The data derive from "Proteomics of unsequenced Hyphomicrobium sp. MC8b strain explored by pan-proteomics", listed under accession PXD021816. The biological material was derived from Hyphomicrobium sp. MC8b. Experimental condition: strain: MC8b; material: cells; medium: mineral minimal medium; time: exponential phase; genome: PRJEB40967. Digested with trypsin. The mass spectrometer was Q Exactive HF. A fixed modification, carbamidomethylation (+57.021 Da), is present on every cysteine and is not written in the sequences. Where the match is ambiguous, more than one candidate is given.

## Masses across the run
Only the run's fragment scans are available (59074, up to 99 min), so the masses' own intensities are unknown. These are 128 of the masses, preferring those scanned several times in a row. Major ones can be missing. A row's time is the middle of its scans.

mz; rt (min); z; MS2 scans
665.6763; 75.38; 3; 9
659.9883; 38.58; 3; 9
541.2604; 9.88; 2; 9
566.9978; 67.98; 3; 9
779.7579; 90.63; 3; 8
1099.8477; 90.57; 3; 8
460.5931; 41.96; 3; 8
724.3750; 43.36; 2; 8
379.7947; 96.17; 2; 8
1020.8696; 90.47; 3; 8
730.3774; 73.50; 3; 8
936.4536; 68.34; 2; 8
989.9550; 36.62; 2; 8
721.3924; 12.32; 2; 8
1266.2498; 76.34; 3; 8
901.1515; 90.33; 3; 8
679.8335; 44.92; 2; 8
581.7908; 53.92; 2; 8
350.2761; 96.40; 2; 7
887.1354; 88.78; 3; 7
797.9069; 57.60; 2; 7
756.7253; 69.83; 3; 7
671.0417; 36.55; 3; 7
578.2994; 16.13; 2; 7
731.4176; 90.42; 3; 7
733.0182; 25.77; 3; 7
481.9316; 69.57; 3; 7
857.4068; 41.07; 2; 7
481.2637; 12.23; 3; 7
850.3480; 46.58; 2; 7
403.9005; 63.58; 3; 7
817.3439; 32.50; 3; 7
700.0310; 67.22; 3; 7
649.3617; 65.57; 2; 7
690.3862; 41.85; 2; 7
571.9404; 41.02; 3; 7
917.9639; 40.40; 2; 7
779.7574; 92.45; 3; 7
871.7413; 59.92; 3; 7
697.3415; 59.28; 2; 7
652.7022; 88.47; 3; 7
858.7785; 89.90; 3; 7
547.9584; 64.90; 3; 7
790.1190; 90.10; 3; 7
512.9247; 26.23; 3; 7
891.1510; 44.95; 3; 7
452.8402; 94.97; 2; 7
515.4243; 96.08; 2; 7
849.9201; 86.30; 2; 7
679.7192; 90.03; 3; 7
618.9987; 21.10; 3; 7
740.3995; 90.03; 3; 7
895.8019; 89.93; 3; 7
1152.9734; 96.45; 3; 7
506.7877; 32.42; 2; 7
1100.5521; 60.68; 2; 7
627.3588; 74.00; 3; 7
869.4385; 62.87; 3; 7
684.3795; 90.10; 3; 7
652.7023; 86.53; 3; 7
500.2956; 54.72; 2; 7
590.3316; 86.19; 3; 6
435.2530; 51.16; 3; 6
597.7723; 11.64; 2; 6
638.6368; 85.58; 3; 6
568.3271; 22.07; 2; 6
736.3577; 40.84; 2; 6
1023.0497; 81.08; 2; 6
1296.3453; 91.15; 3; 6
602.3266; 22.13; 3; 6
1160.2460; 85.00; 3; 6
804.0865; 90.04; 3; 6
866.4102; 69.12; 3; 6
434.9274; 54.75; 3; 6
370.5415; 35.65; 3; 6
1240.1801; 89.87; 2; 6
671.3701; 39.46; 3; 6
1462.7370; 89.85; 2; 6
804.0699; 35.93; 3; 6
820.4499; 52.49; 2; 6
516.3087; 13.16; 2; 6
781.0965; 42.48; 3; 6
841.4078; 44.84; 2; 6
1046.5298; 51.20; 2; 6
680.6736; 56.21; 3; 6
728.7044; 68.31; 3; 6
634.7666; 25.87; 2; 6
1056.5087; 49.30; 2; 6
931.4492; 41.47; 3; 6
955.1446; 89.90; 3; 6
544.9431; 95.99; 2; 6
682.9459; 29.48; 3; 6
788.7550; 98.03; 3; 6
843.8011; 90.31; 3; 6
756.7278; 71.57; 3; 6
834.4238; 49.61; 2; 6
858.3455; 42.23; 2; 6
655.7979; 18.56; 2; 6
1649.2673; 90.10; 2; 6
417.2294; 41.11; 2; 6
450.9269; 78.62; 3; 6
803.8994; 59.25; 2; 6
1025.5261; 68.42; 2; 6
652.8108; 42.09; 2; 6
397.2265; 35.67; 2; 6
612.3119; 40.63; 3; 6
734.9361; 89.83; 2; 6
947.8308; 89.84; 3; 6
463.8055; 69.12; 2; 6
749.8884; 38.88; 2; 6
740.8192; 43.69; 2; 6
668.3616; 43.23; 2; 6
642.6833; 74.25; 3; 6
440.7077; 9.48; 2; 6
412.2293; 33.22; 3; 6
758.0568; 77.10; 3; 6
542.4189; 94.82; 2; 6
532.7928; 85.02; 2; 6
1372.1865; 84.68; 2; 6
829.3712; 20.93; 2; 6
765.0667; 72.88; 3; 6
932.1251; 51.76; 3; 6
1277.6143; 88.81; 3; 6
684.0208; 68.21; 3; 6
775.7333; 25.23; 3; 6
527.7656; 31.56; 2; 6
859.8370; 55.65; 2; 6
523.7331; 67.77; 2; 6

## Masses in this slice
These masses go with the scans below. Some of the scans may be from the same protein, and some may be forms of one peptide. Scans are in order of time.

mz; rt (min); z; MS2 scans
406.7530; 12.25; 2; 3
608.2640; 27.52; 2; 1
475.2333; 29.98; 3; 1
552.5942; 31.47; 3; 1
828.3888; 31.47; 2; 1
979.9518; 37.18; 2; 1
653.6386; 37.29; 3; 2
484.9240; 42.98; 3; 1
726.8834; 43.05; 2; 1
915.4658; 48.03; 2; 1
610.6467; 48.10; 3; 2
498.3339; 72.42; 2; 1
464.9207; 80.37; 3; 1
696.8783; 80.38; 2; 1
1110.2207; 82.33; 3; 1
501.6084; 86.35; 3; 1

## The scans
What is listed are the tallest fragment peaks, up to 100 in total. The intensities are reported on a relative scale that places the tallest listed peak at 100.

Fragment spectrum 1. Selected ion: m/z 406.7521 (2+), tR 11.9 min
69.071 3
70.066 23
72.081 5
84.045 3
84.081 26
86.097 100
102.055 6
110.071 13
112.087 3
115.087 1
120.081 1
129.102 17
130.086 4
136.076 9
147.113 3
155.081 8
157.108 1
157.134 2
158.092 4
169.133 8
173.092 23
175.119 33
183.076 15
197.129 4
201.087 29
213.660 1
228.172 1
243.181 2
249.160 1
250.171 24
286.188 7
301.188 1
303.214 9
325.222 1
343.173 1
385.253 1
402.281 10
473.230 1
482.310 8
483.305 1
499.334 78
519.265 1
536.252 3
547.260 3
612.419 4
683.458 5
What each peak is:
86.097  immonium L/I
499.334  y_4
175.119  y_1
201.087  b_2
84.081  immonium K-NH3
250.171  y_4²⁺
70.066  immonium P
173.092  a_2
183.076  b_2-H2O
402.281  y_3
303.214  y_2
482.310  y_4-NH3
169.133  internal PV-CO
286.188  y_2-NH3
102.055  a_1
72.081  immonium V
683.458  y_6
197.129  internal PV
612.419  y_5
158.092  y_1-NH3
112.087  immonium R-NH3
84.045  immonium E-H2O
325.222  internal PVK
385.253  y_3-NH3
157.108  y_1-H2O
228.172  internal VK
Possible peptides:
1. EALPVKR - 65%
2. EAIPVKR - 30%
The I/L forms fit the peaks equally well.
Protein: Microcin C transport system substrate-binding protein (SAMN04488557_0467, A0A1I7MVP6, Hyphomicrobium facile)

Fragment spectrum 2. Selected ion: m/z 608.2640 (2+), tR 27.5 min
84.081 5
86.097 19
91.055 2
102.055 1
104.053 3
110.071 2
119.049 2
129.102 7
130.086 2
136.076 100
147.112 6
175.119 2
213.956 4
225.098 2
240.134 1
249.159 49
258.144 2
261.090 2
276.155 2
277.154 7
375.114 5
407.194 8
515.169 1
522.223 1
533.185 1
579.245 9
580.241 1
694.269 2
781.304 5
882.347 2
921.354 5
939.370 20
What each peak is: no ion series assigned
Possible peptides: none found

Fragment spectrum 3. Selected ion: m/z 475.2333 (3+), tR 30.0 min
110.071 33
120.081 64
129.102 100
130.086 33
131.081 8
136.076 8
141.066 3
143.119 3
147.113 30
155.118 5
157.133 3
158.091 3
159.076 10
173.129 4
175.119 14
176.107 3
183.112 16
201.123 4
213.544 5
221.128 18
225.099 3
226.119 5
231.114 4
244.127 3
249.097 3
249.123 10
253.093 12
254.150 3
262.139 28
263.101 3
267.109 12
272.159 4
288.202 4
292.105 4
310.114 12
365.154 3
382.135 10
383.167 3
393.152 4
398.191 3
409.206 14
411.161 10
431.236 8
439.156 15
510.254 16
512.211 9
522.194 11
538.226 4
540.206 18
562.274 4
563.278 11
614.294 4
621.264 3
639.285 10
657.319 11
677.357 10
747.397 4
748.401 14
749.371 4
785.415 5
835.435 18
What each peak is:
129.102  y_1-H2O
120.081  immonium F
110.071  immonium H
130.086  y_1-NH3
147.113  y_1
262.139  y_2
540.206  b_5
221.128  internal FT-CO
510.254  y_4
439.156  internal GDHE
409.206  y_3
253.093  internal DH
310.114  internal GDH
267.109  internal HE
657.319  y_5
522.194  b_5-H2O
382.135  internal DHE
411.161  b_4
249.123  internal FT
159.076  b_2
512.211  a_5
131.081  a_2
785.415  y_6
393.152  b_4-H2O
231.114  internal FT-H2O
249.097  internal HE-H2O
225.099  internal DH-CO
141.066  b_2-H2O
263.101  internal FD
621.264  b_6-H2O
244.127  y_2-H2O
383.167  a_4
Possible peptides:
1. TGDHEVKFTFDK - 99%
Protein: Microcin C transport system substrate-binding protein (SAMN04488557_0467, A0A1I7MVP6, Hyphomicrobium facile)

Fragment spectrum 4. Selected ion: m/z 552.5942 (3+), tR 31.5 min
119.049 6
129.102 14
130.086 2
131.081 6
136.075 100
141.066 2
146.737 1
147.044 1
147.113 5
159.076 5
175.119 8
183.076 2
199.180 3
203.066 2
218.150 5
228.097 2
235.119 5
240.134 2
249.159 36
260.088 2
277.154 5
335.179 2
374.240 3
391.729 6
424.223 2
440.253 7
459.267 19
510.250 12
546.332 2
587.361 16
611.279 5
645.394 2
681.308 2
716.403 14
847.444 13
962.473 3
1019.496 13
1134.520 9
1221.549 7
What each peak is: no ion series assigned
Possible peptides: no confident match

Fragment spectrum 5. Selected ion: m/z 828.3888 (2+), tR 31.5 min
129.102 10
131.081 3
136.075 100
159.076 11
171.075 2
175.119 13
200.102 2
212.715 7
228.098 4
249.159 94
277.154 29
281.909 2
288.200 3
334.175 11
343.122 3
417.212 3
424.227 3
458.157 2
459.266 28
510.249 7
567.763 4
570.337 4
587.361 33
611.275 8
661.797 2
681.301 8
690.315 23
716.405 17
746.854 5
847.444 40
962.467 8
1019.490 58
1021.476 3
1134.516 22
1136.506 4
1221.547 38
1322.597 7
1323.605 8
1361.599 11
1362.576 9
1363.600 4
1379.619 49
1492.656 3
What each peak is: no ion series assigned
Possible peptides: unknown

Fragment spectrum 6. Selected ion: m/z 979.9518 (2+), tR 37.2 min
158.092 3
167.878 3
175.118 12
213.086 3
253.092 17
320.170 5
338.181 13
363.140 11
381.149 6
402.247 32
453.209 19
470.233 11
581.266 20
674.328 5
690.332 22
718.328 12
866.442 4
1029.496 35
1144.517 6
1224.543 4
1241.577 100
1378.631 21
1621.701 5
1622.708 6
What each peak is:
1241.577  y_10
1029.496  y_8
402.247  y_3
690.332  a_6
1378.631  y_11
581.266  b_5
453.209  b_4
253.092  internal HD
338.181  b_3
175.118  y_1
718.328  b_6
381.149  internal HDQ
1622.708  y_13+i
1144.517  y_9
320.170  b_3-H2O
1621.701  y_13
866.442  y_7
1224.543  y_10-NH3
213.086  internal PD
158.092  y_1-NH3
Possible peptides:
1. SLHDQHPDYSYVDLNR - 99%
Protein: Aspartyl/glutamyl-tRNA(Asn/Gln) amidotransferase subunit B (gatB, A0A1I7N123, Hyphomicrobium facile)

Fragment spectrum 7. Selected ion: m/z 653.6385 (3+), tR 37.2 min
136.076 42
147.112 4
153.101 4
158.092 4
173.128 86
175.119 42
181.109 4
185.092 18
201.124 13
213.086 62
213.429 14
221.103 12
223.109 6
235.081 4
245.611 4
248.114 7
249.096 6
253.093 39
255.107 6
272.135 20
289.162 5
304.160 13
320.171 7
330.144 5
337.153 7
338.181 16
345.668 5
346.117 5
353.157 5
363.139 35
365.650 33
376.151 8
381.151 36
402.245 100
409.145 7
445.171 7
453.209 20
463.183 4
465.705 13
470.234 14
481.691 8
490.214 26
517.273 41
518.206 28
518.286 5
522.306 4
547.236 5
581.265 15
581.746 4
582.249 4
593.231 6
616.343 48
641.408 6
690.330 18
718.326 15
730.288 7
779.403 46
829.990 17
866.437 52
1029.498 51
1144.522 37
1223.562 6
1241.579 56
The same neutral mass as scan 6, in a different charge state and at about the same time. The peaks in common include scan 6's b_5, b_6, y_1, y_3, y_7, y_8, y_9 and y_10.
What each peak is:
402.245  y_3
173.128  a_2
213.086  internal PD
1241.579  y_10
866.437  y_7
1029.498  y_8
616.343  y_5
779.403  y_6
175.119  y_1
136.076  immonium Y
517.273  y_4
253.093  internal HD
1144.522  y_9
381.151  internal HDQ
453.209  b_4
272.135  y_2-NH3
185.092  internal PD-CO
690.330  a_6
338.181  b_3
581.265  b_5
718.326  b_6
465.705  b_8²⁺
201.124  b_2
376.151  internal PDY
320.171  b_3-H2O
1223.562  y_10-H2O
289.162  y_2
547.236  b_9²⁺
582.249  b_10-H2O²⁺+i
581.746  b_10-H2O²⁺
463.183  internal PDYS
158.092  y_1-NH3
Possible peptides:
1. SLHDQHPDYSYVDLNR - 99%
Protein: Aspartyl/glutamyl-tRNA(Asn/Gln) amidotransferase subunit B (gatB, A0A1I7N123, Hyphomicrobium facile)

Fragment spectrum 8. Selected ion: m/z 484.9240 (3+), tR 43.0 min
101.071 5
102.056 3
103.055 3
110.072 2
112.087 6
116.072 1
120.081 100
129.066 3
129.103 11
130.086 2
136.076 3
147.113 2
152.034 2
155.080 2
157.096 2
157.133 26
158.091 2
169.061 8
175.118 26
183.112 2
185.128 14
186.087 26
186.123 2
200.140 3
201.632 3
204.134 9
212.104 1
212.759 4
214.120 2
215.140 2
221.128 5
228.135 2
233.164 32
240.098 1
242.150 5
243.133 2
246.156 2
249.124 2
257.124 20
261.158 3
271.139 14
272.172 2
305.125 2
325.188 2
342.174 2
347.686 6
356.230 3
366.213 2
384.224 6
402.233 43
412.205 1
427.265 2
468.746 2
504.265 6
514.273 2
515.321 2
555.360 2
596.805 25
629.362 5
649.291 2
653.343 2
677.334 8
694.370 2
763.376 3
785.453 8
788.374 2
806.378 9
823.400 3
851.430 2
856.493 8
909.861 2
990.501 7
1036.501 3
What each peak is:
120.081  immonium F
233.164  a_2
175.118  y_1
186.087  internal GQ
596.805  y_10²⁺
257.124  internal GQA
806.378  y_6-NH3
677.334  y_5-NH3
990.501  y_8-NH3
112.087  immonium R-NH3
504.265  y_8²⁺
347.686  y_5²⁺
101.071  immonium Q
261.158  b_2
201.632  y_3²⁺
823.400  y_6
102.056  immonium E
136.076  immonium Y
468.746  y_7²⁺
694.370  y_5
653.343  y_11²⁺
243.133  internal IE
514.273  y_4-NH3
158.091  y_1-NH3
215.140  internal IE-CO
412.205  y_6²⁺
Possible peptides:
1. FIGQAIEYEARR - 99%
Protein: Aspartyl/glutamyl-tRNA(Asn/Gln) amidotransferase subunit B (gatB, A0A1I7N123, Hyphomicrobium facile)
Likely also present: IAGVNIPTGK [z=2] - y_1 147.113, b_2 185.128, y_2 204.134, b_3 242.150, y_4 402.233, y_6 629.362, y_8 785.453

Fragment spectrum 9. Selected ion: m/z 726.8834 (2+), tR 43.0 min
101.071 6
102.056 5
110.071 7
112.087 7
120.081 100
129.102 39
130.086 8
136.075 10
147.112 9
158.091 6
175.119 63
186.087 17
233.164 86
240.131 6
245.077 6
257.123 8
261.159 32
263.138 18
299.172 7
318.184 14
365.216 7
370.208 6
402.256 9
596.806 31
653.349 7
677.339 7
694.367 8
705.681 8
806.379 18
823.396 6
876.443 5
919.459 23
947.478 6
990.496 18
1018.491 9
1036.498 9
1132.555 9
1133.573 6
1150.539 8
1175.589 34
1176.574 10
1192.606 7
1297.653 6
The same neutral mass as scan 8, at another charge and at about the same time. The peaks in common include that scan's b_2, y_1, y_5, y_10²⁺ and y_11²⁺.
What each peak is:
120.081  immonium F
233.164  a_2
175.119  y_1
1175.589  y_10-NH3
261.159  b_2
596.806  y_10²⁺
919.459  y_7-NH3
990.496  y_8-NH3
806.379  y_6-NH3
186.087  internal GQ
318.184  b_3
136.075  immonium Y
402.256  y_3
257.123  internal GQA
694.367  y_5
112.087  immonium R-NH3
299.172  internal IGQ
1192.606  y_10
677.339  y_5-NH3
653.349  y_11²⁺
101.071  immonium Q
370.208  internal IGQA
158.091  y_1-NH3
102.056  immonium E
Possible peptides:
1. FIGQAIEYEARR - 99%
Protein: Aspartyl/glutamyl-tRNA(Asn/Gln) amidotransferase subunit B (gatB, A0A1I7N123, Hyphomicrobium facile)

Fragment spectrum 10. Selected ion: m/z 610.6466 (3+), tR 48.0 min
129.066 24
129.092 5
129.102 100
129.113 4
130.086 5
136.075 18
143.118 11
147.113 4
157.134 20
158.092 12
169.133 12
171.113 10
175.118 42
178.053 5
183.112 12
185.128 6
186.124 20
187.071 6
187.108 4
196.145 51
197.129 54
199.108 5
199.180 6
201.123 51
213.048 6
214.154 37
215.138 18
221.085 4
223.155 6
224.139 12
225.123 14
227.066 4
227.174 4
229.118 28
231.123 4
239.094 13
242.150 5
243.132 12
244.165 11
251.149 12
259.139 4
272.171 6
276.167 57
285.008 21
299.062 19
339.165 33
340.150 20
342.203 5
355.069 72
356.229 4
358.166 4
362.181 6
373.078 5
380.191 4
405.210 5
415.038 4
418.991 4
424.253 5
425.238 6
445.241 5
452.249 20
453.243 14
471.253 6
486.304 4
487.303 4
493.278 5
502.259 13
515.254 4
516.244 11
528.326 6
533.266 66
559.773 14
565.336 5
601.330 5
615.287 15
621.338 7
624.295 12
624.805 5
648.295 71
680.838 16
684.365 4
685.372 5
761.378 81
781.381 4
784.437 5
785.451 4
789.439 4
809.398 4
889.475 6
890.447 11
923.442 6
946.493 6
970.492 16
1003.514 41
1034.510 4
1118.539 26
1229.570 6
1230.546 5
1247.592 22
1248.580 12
What each peak is:
761.378  y_6
648.295  y_5
533.266  y_4
276.167  y_2
201.123  internal ID-CO
175.118  y_1
1003.514  y_9
214.154  a_2
339.165  b_3-H2O
229.118  internal ID
1118.539  y_10
1247.592  y_11
340.150  b_3-NH3
186.124  internal GK
452.249  b_4-H2O
215.138  internal IE-CO
680.838  y_12²⁺
615.287  y_11-H2O²⁺
225.123  b_2-NH3
559.773  y_10²⁺
502.259  y_9²⁺
224.139  b_2-H2O
624.295  y_11²⁺
158.092  y_1-NH3
243.132  internal IE
516.244  y_4-NH3
889.475  y_7
946.493  y_8
1229.570  y_11-H2O
923.442  b_9-H2O
199.180  internal II-CO
565.336  b_5-H2O
445.241  y_7²⁺
405.210  y_3
1230.546  y_11-NH3
342.203  internal IDI
242.150  b_2
356.229  internal GGKI
515.254  y_4-H2O
809.398  b_7-H2O
227.174  internal II
129.113  immonium R
259.139  y_2-NH3
Possible peptides:
1. QIDIIEDGGKIDQETR - 99%
Protein: Aspartyl/glutamyl-tRNA(Asn/Gln) amidotransferase subunit B (gatB, A0A1I7N123, Hyphomicrobium facile)

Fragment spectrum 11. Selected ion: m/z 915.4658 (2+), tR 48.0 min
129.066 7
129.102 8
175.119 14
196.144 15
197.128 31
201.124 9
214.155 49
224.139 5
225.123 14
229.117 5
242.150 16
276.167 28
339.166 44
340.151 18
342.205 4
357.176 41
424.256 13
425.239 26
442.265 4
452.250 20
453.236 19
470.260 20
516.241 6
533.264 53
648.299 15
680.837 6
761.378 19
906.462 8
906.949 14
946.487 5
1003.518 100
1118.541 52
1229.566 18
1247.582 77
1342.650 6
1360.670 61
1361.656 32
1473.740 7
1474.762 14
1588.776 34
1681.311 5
The same neutral mass as scan 10, at another charge and at about the same time. The peaks in common include that scan's y_4, y_5, y_6, y_8, y_9, y_10, y_11 and y_12²⁺.
What each peak is:
1003.518  y_9
1247.582  y_11
1360.670  y_12
533.264  y_4
1118.541  y_10
214.155  a_2
339.166  b_3-H2O
357.176  b_3
1588.776  y_14
276.167  y_2
470.260  b_4
452.250  b_4-H2O
453.236  b_4-NH3
761.378  y_6
340.151  b_3-NH3
1229.566  y_11-H2O
242.150  b_2
648.299  y_5
175.119  y_1
225.123  b_2-NH3
906.949  precursor-NH3²⁺
201.124  internal ID-CO
906.462  precursor-H2O²⁺
1473.740  y_13
680.837  y_12²⁺
516.241  y_4-NH3
1342.650  y_12-H2O
224.139  b_2-H2O
946.487  y_8
229.117  internal ID
342.205  internal IDI
442.265  a_4
Possible peptides:
1. QIDIIEDGGKIDQETR - 99%
Protein: Aspartyl/glutamyl-tRNA(Asn/Gln) amidotransferase subunit B (gatB, A0A1I7N123, Hyphomicrobium facile)

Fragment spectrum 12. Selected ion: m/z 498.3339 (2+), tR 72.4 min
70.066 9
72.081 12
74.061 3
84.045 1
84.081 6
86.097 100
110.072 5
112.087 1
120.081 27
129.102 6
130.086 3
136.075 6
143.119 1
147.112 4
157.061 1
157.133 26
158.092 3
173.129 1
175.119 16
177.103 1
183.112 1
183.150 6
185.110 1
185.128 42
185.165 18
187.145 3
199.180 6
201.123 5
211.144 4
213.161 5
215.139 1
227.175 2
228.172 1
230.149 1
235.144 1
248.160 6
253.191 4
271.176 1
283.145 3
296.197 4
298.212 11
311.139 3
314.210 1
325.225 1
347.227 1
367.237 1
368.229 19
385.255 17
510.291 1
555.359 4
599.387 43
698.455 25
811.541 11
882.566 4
What each peak is:
86.097  immonium L/I
599.387  y_5
185.128  b_2
157.133  a_2
698.455  y_6
368.229  y_3-NH3
185.165  internal LV-CO
385.255  y_3
175.119  y_1
72.081  immonium V
811.541  y_7
298.212  b_3
70.066  immonium P
183.150  internal IP-CO
213.161  internal LV
201.123  internal VT
211.144  internal IP
74.061  immonium T
187.145  internal TI-CO
158.092  y_1-NH3
183.112  internal VT-H2O
173.129  internal VT-CO
271.176  y_2-NH3
215.139  internal TI
112.087  immonium R-NH3
Possible peptides:
1. LALVTIPIR - 99%
Protein: Non-homologous end joining protein Ku (ku, N0BC97, Hyphomicrobium denitrificans)

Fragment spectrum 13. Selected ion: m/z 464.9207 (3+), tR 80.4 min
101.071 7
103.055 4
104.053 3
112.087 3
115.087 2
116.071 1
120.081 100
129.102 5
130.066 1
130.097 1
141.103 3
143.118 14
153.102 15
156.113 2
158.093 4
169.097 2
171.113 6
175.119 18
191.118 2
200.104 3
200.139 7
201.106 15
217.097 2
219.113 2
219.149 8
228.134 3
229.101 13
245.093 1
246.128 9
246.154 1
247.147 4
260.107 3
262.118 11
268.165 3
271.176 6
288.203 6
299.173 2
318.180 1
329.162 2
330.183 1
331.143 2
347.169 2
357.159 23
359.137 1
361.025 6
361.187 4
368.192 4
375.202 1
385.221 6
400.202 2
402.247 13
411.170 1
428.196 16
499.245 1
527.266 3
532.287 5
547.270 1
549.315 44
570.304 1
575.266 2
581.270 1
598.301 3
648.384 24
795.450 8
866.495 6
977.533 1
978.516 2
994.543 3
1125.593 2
What each peak is:
120.081  immonium F
549.315  y_4
648.384  y_5
357.159  internal PMQ
175.119  y_1
428.196  internal APMQ
153.102  b_2-H2O
201.106  internal PM-CO
143.118  a_2
402.247  y_3
229.101  internal PM
262.118  internal FN
795.450  y_6
219.149  internal FV-CO
200.139  internal NL-CO
101.071  immonium Q
171.113  b_2
866.495  y_7
288.203  y_2
271.176  y_2-NH3
385.221  y_3-NH3
532.287  y_4-NH3
361.187  internal VFN
247.147  internal FV
158.093  y_1-NH3
260.107  internal MQ
104.053  immonium M
994.543  y_8
268.165  b_3
112.087  immonium R-NH3
200.104  internal QA
598.301  b_6
527.266  b_5
141.103  internal AP-CO
228.134  internal NL
169.097  internal AP
1125.593  y_9
347.169  internal QAF
331.143  internal MQA
219.113  internal AF
575.266  internal PMQAF
191.118  internal AF-CO
375.202  internal FNL
318.180  internal AFV
570.304  a_6
581.270  b_6-NH3
Possible peptides:
1. VAPMQAFVFNLR - 99%
Protein: Microcin C transport system substrate-binding protein (SAMN04488557_0467, A0A1I7MVP6, Hyphomicrobium facile)

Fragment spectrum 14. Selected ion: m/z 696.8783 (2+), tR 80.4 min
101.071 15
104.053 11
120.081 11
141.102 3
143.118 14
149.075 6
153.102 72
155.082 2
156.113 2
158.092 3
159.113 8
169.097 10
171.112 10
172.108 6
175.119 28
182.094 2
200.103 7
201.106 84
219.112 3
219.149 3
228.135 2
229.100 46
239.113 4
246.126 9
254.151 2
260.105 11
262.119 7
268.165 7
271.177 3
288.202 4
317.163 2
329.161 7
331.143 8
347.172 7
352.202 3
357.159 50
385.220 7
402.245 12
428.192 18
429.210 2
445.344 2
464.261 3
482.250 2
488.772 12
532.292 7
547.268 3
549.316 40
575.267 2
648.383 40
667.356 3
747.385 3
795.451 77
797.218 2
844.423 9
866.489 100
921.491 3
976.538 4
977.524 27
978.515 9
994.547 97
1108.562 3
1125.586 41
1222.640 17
The same neutral mass as scan 13, at another charge and at about the same time. Recurring here: scan 13's y_2, y_3, y_4, y_5, y_6, y_7, y_8 and y_9.
What each peak is:
866.489  y_7
994.547  y_8
201.106  internal PM-CO
795.451  y_6
153.102  b_2-H2O
357.159  internal PMQ
229.100  internal PM
1125.586  y_9
648.383  y_5
549.316  y_4
175.119  y_1
977.524  y_8-NH3
1222.640  y_10
101.071  immonium Q
143.118  a_2
402.245  y_3
260.105  internal MQ
104.053  immonium M
120.081  immonium F
171.112  b_2
169.097  internal AP
331.143  internal MQA
532.292  y_4-NH3
200.103  internal QA
347.172  internal QAF
262.119  internal FN
385.220  y_3-NH3
268.165  b_3
172.108  internal QA-CO
288.202  y_2
271.177  y_2-NH3
141.102  internal AP-CO
219.112  internal AF
158.092  y_1-NH3
1108.562  y_9-NH3
575.267  internal PMQAF
228.135  internal NL
Possible peptides:
1. VAPMQAFVFNLR - 99%
Protein: Microcin C transport system substrate-binding protein (SAMN04488557_0467, A0A1I7MVP6, Hyphomicrobium facile)

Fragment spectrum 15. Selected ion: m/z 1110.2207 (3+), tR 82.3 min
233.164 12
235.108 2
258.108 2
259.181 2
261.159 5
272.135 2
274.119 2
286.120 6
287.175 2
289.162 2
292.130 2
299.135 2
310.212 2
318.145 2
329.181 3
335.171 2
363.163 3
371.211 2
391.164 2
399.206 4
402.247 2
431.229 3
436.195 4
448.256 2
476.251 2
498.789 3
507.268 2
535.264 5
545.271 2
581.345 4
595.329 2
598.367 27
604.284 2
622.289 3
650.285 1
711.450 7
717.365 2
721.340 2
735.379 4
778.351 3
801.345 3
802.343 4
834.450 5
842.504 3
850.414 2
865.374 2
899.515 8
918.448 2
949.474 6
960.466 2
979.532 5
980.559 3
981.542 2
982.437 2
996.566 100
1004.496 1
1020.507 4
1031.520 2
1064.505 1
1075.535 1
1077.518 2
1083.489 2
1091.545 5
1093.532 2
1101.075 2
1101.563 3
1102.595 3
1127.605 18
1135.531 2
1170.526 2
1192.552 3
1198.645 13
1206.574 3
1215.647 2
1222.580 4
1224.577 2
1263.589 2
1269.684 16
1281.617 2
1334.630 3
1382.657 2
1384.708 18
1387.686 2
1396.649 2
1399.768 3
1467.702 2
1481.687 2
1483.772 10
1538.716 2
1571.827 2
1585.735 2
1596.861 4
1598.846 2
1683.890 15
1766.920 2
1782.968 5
What each peak is:
996.566  y_9
598.367  y_5
1127.605  y_10
1384.708  y_13
1269.684  y_12
1683.890  y_16
1198.645  y_11
233.164  a_2
1483.772  y_14
899.515  y_8
711.450  y_6
286.120  internal MPG
979.532  y_9-NH3
261.159  b_2
1782.968  y_17
1596.861  y_15
581.345  y_5-NH3
399.206  internal PGML
498.789  y_9²⁺
1101.563  y_21-NH3²⁺
1206.574  b_13
274.119  internal FSG-H2O
292.130  internal FSG
289.162  y_2
402.247  y_3
235.108  internal FS
258.108  internal DAA
595.329  internal PGMLPV
310.212  internal LPV
1101.075  y_21-H2O²⁺
272.135  y_2-NH3
Possible peptides:
1. LFSGSSTGFGAPPN(deam)SHVSLVDAAMPGMLPVINR with an M+1 precursor - 80%
2. LFSGSSTGFGAPPNSHVSLVDAAMPGMLPVINR with an M+2 precursor - 10%
The 1 Da shift has two readings: isotope or deamidation.
Protein: Aspartyl/glutamyl-tRNA(Asn/Gln) amidotransferase subunit B (gatB, A0A1I7N123, Hyphomicrobium facile)

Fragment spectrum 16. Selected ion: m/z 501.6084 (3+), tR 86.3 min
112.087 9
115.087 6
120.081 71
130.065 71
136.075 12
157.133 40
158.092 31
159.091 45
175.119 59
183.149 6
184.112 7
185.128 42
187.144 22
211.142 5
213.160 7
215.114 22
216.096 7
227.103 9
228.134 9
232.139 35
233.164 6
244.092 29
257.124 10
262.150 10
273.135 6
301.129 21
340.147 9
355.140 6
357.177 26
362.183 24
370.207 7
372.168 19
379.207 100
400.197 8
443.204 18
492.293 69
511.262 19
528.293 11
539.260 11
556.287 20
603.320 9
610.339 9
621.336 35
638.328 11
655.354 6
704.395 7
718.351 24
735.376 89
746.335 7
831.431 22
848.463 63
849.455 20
What each peak is:
379.207  y_3
735.376  y_6
120.081  immonium F
492.293  y_4
848.463  y_7
175.119  y_1
159.091  immonium W
185.128  b_2
157.133  a_2
232.139  y_2
621.336  y_5
158.092  y_1-NH3
244.092  internal NE
357.177  internal INE
718.351  y_6-NH3
362.183  y_3-NH3
215.114  y_2-NH3
831.431  y_7-NH3
301.129  internal NW
556.287  b_5
372.168  internal ANW
443.204  internal AANW
638.328  b_6-NH3
539.260  b_5-NH3
528.293  a_5
257.124  internal AAN
112.087  immonium R-NH3
228.134  internal IN
603.320  y_5-H2O
400.197  internal NWV
370.207  b_4
213.160  internal VI
216.096  internal NE-CO
655.354  b_6
273.135  internal NW-CO
Possible peptides:
1. LAANWVINELFGR - 99%
Protein: a variant or close relative of Aspartyl/glutamyl-tRNA(Asn/Gln) amidotransferase subunit B (gatB, A0A1I7N123, Hyphomicrobium facile)

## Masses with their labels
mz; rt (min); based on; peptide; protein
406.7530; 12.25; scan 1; EALPVKR (I or L uncertain); Microcin C transport system substrate-binding protein (A0A1I7MVP6)
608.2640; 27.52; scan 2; unknown; -
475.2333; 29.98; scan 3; TGDHEVKFTFDK; Microcin C transport system substrate-binding protein (A0A1I7MVP6)
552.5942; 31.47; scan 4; unknown; -
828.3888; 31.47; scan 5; unknown; -
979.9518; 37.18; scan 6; SLHDQHPDYSYVDLNR; gatB
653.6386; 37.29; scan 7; SLHDQHPDYSYVDLNR; gatB
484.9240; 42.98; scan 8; FIGQAIEYEARR; gatB
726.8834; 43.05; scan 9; FIGQAIEYEARR; gatB
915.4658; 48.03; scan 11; QIDIIEDGGKIDQETR; gatB
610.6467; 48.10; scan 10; QIDIIEDGGKIDQETR; gatB
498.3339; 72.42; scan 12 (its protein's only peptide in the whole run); LALVTIPIR; Non-homologous end joining protein Ku (N0BC97) (rests on one peptide)
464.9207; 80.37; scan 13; VAPMQAFVFNLR; Microcin C transport system substrate-binding protein (A0A1I7MVP6)
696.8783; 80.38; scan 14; VAPMQAFVFNLR; Microcin C transport system substrate-binding protein (A0A1I7MVP6)
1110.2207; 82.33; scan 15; LFSGSSTGFGAPPN(deam)SHVSLVDAAMPGMLPVINR with an M+1 precursor (uncertain); gatB
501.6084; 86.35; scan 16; LAANWVINELFGR; a variant or close relative of gatB

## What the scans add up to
- Scans 1, 3, 13 and 14: 3 peptides of Microcin C transport system substrate-binding protein (SAMN04488557_0467, A0A1I7MVP6, Hyphomicrobium facile). These scans cover residues 169-180 and 311-329 of its 643 residues.
- Scans 6, 7, 8, 9, 10, 11, 15 and 16: 5 peptides of Aspartyl/glutamyl-tRNA(Asn/Gln) amidotransferase subunit B (gatB, A0A1I7N123, Hyphomicrobium facile) or of its close relatives.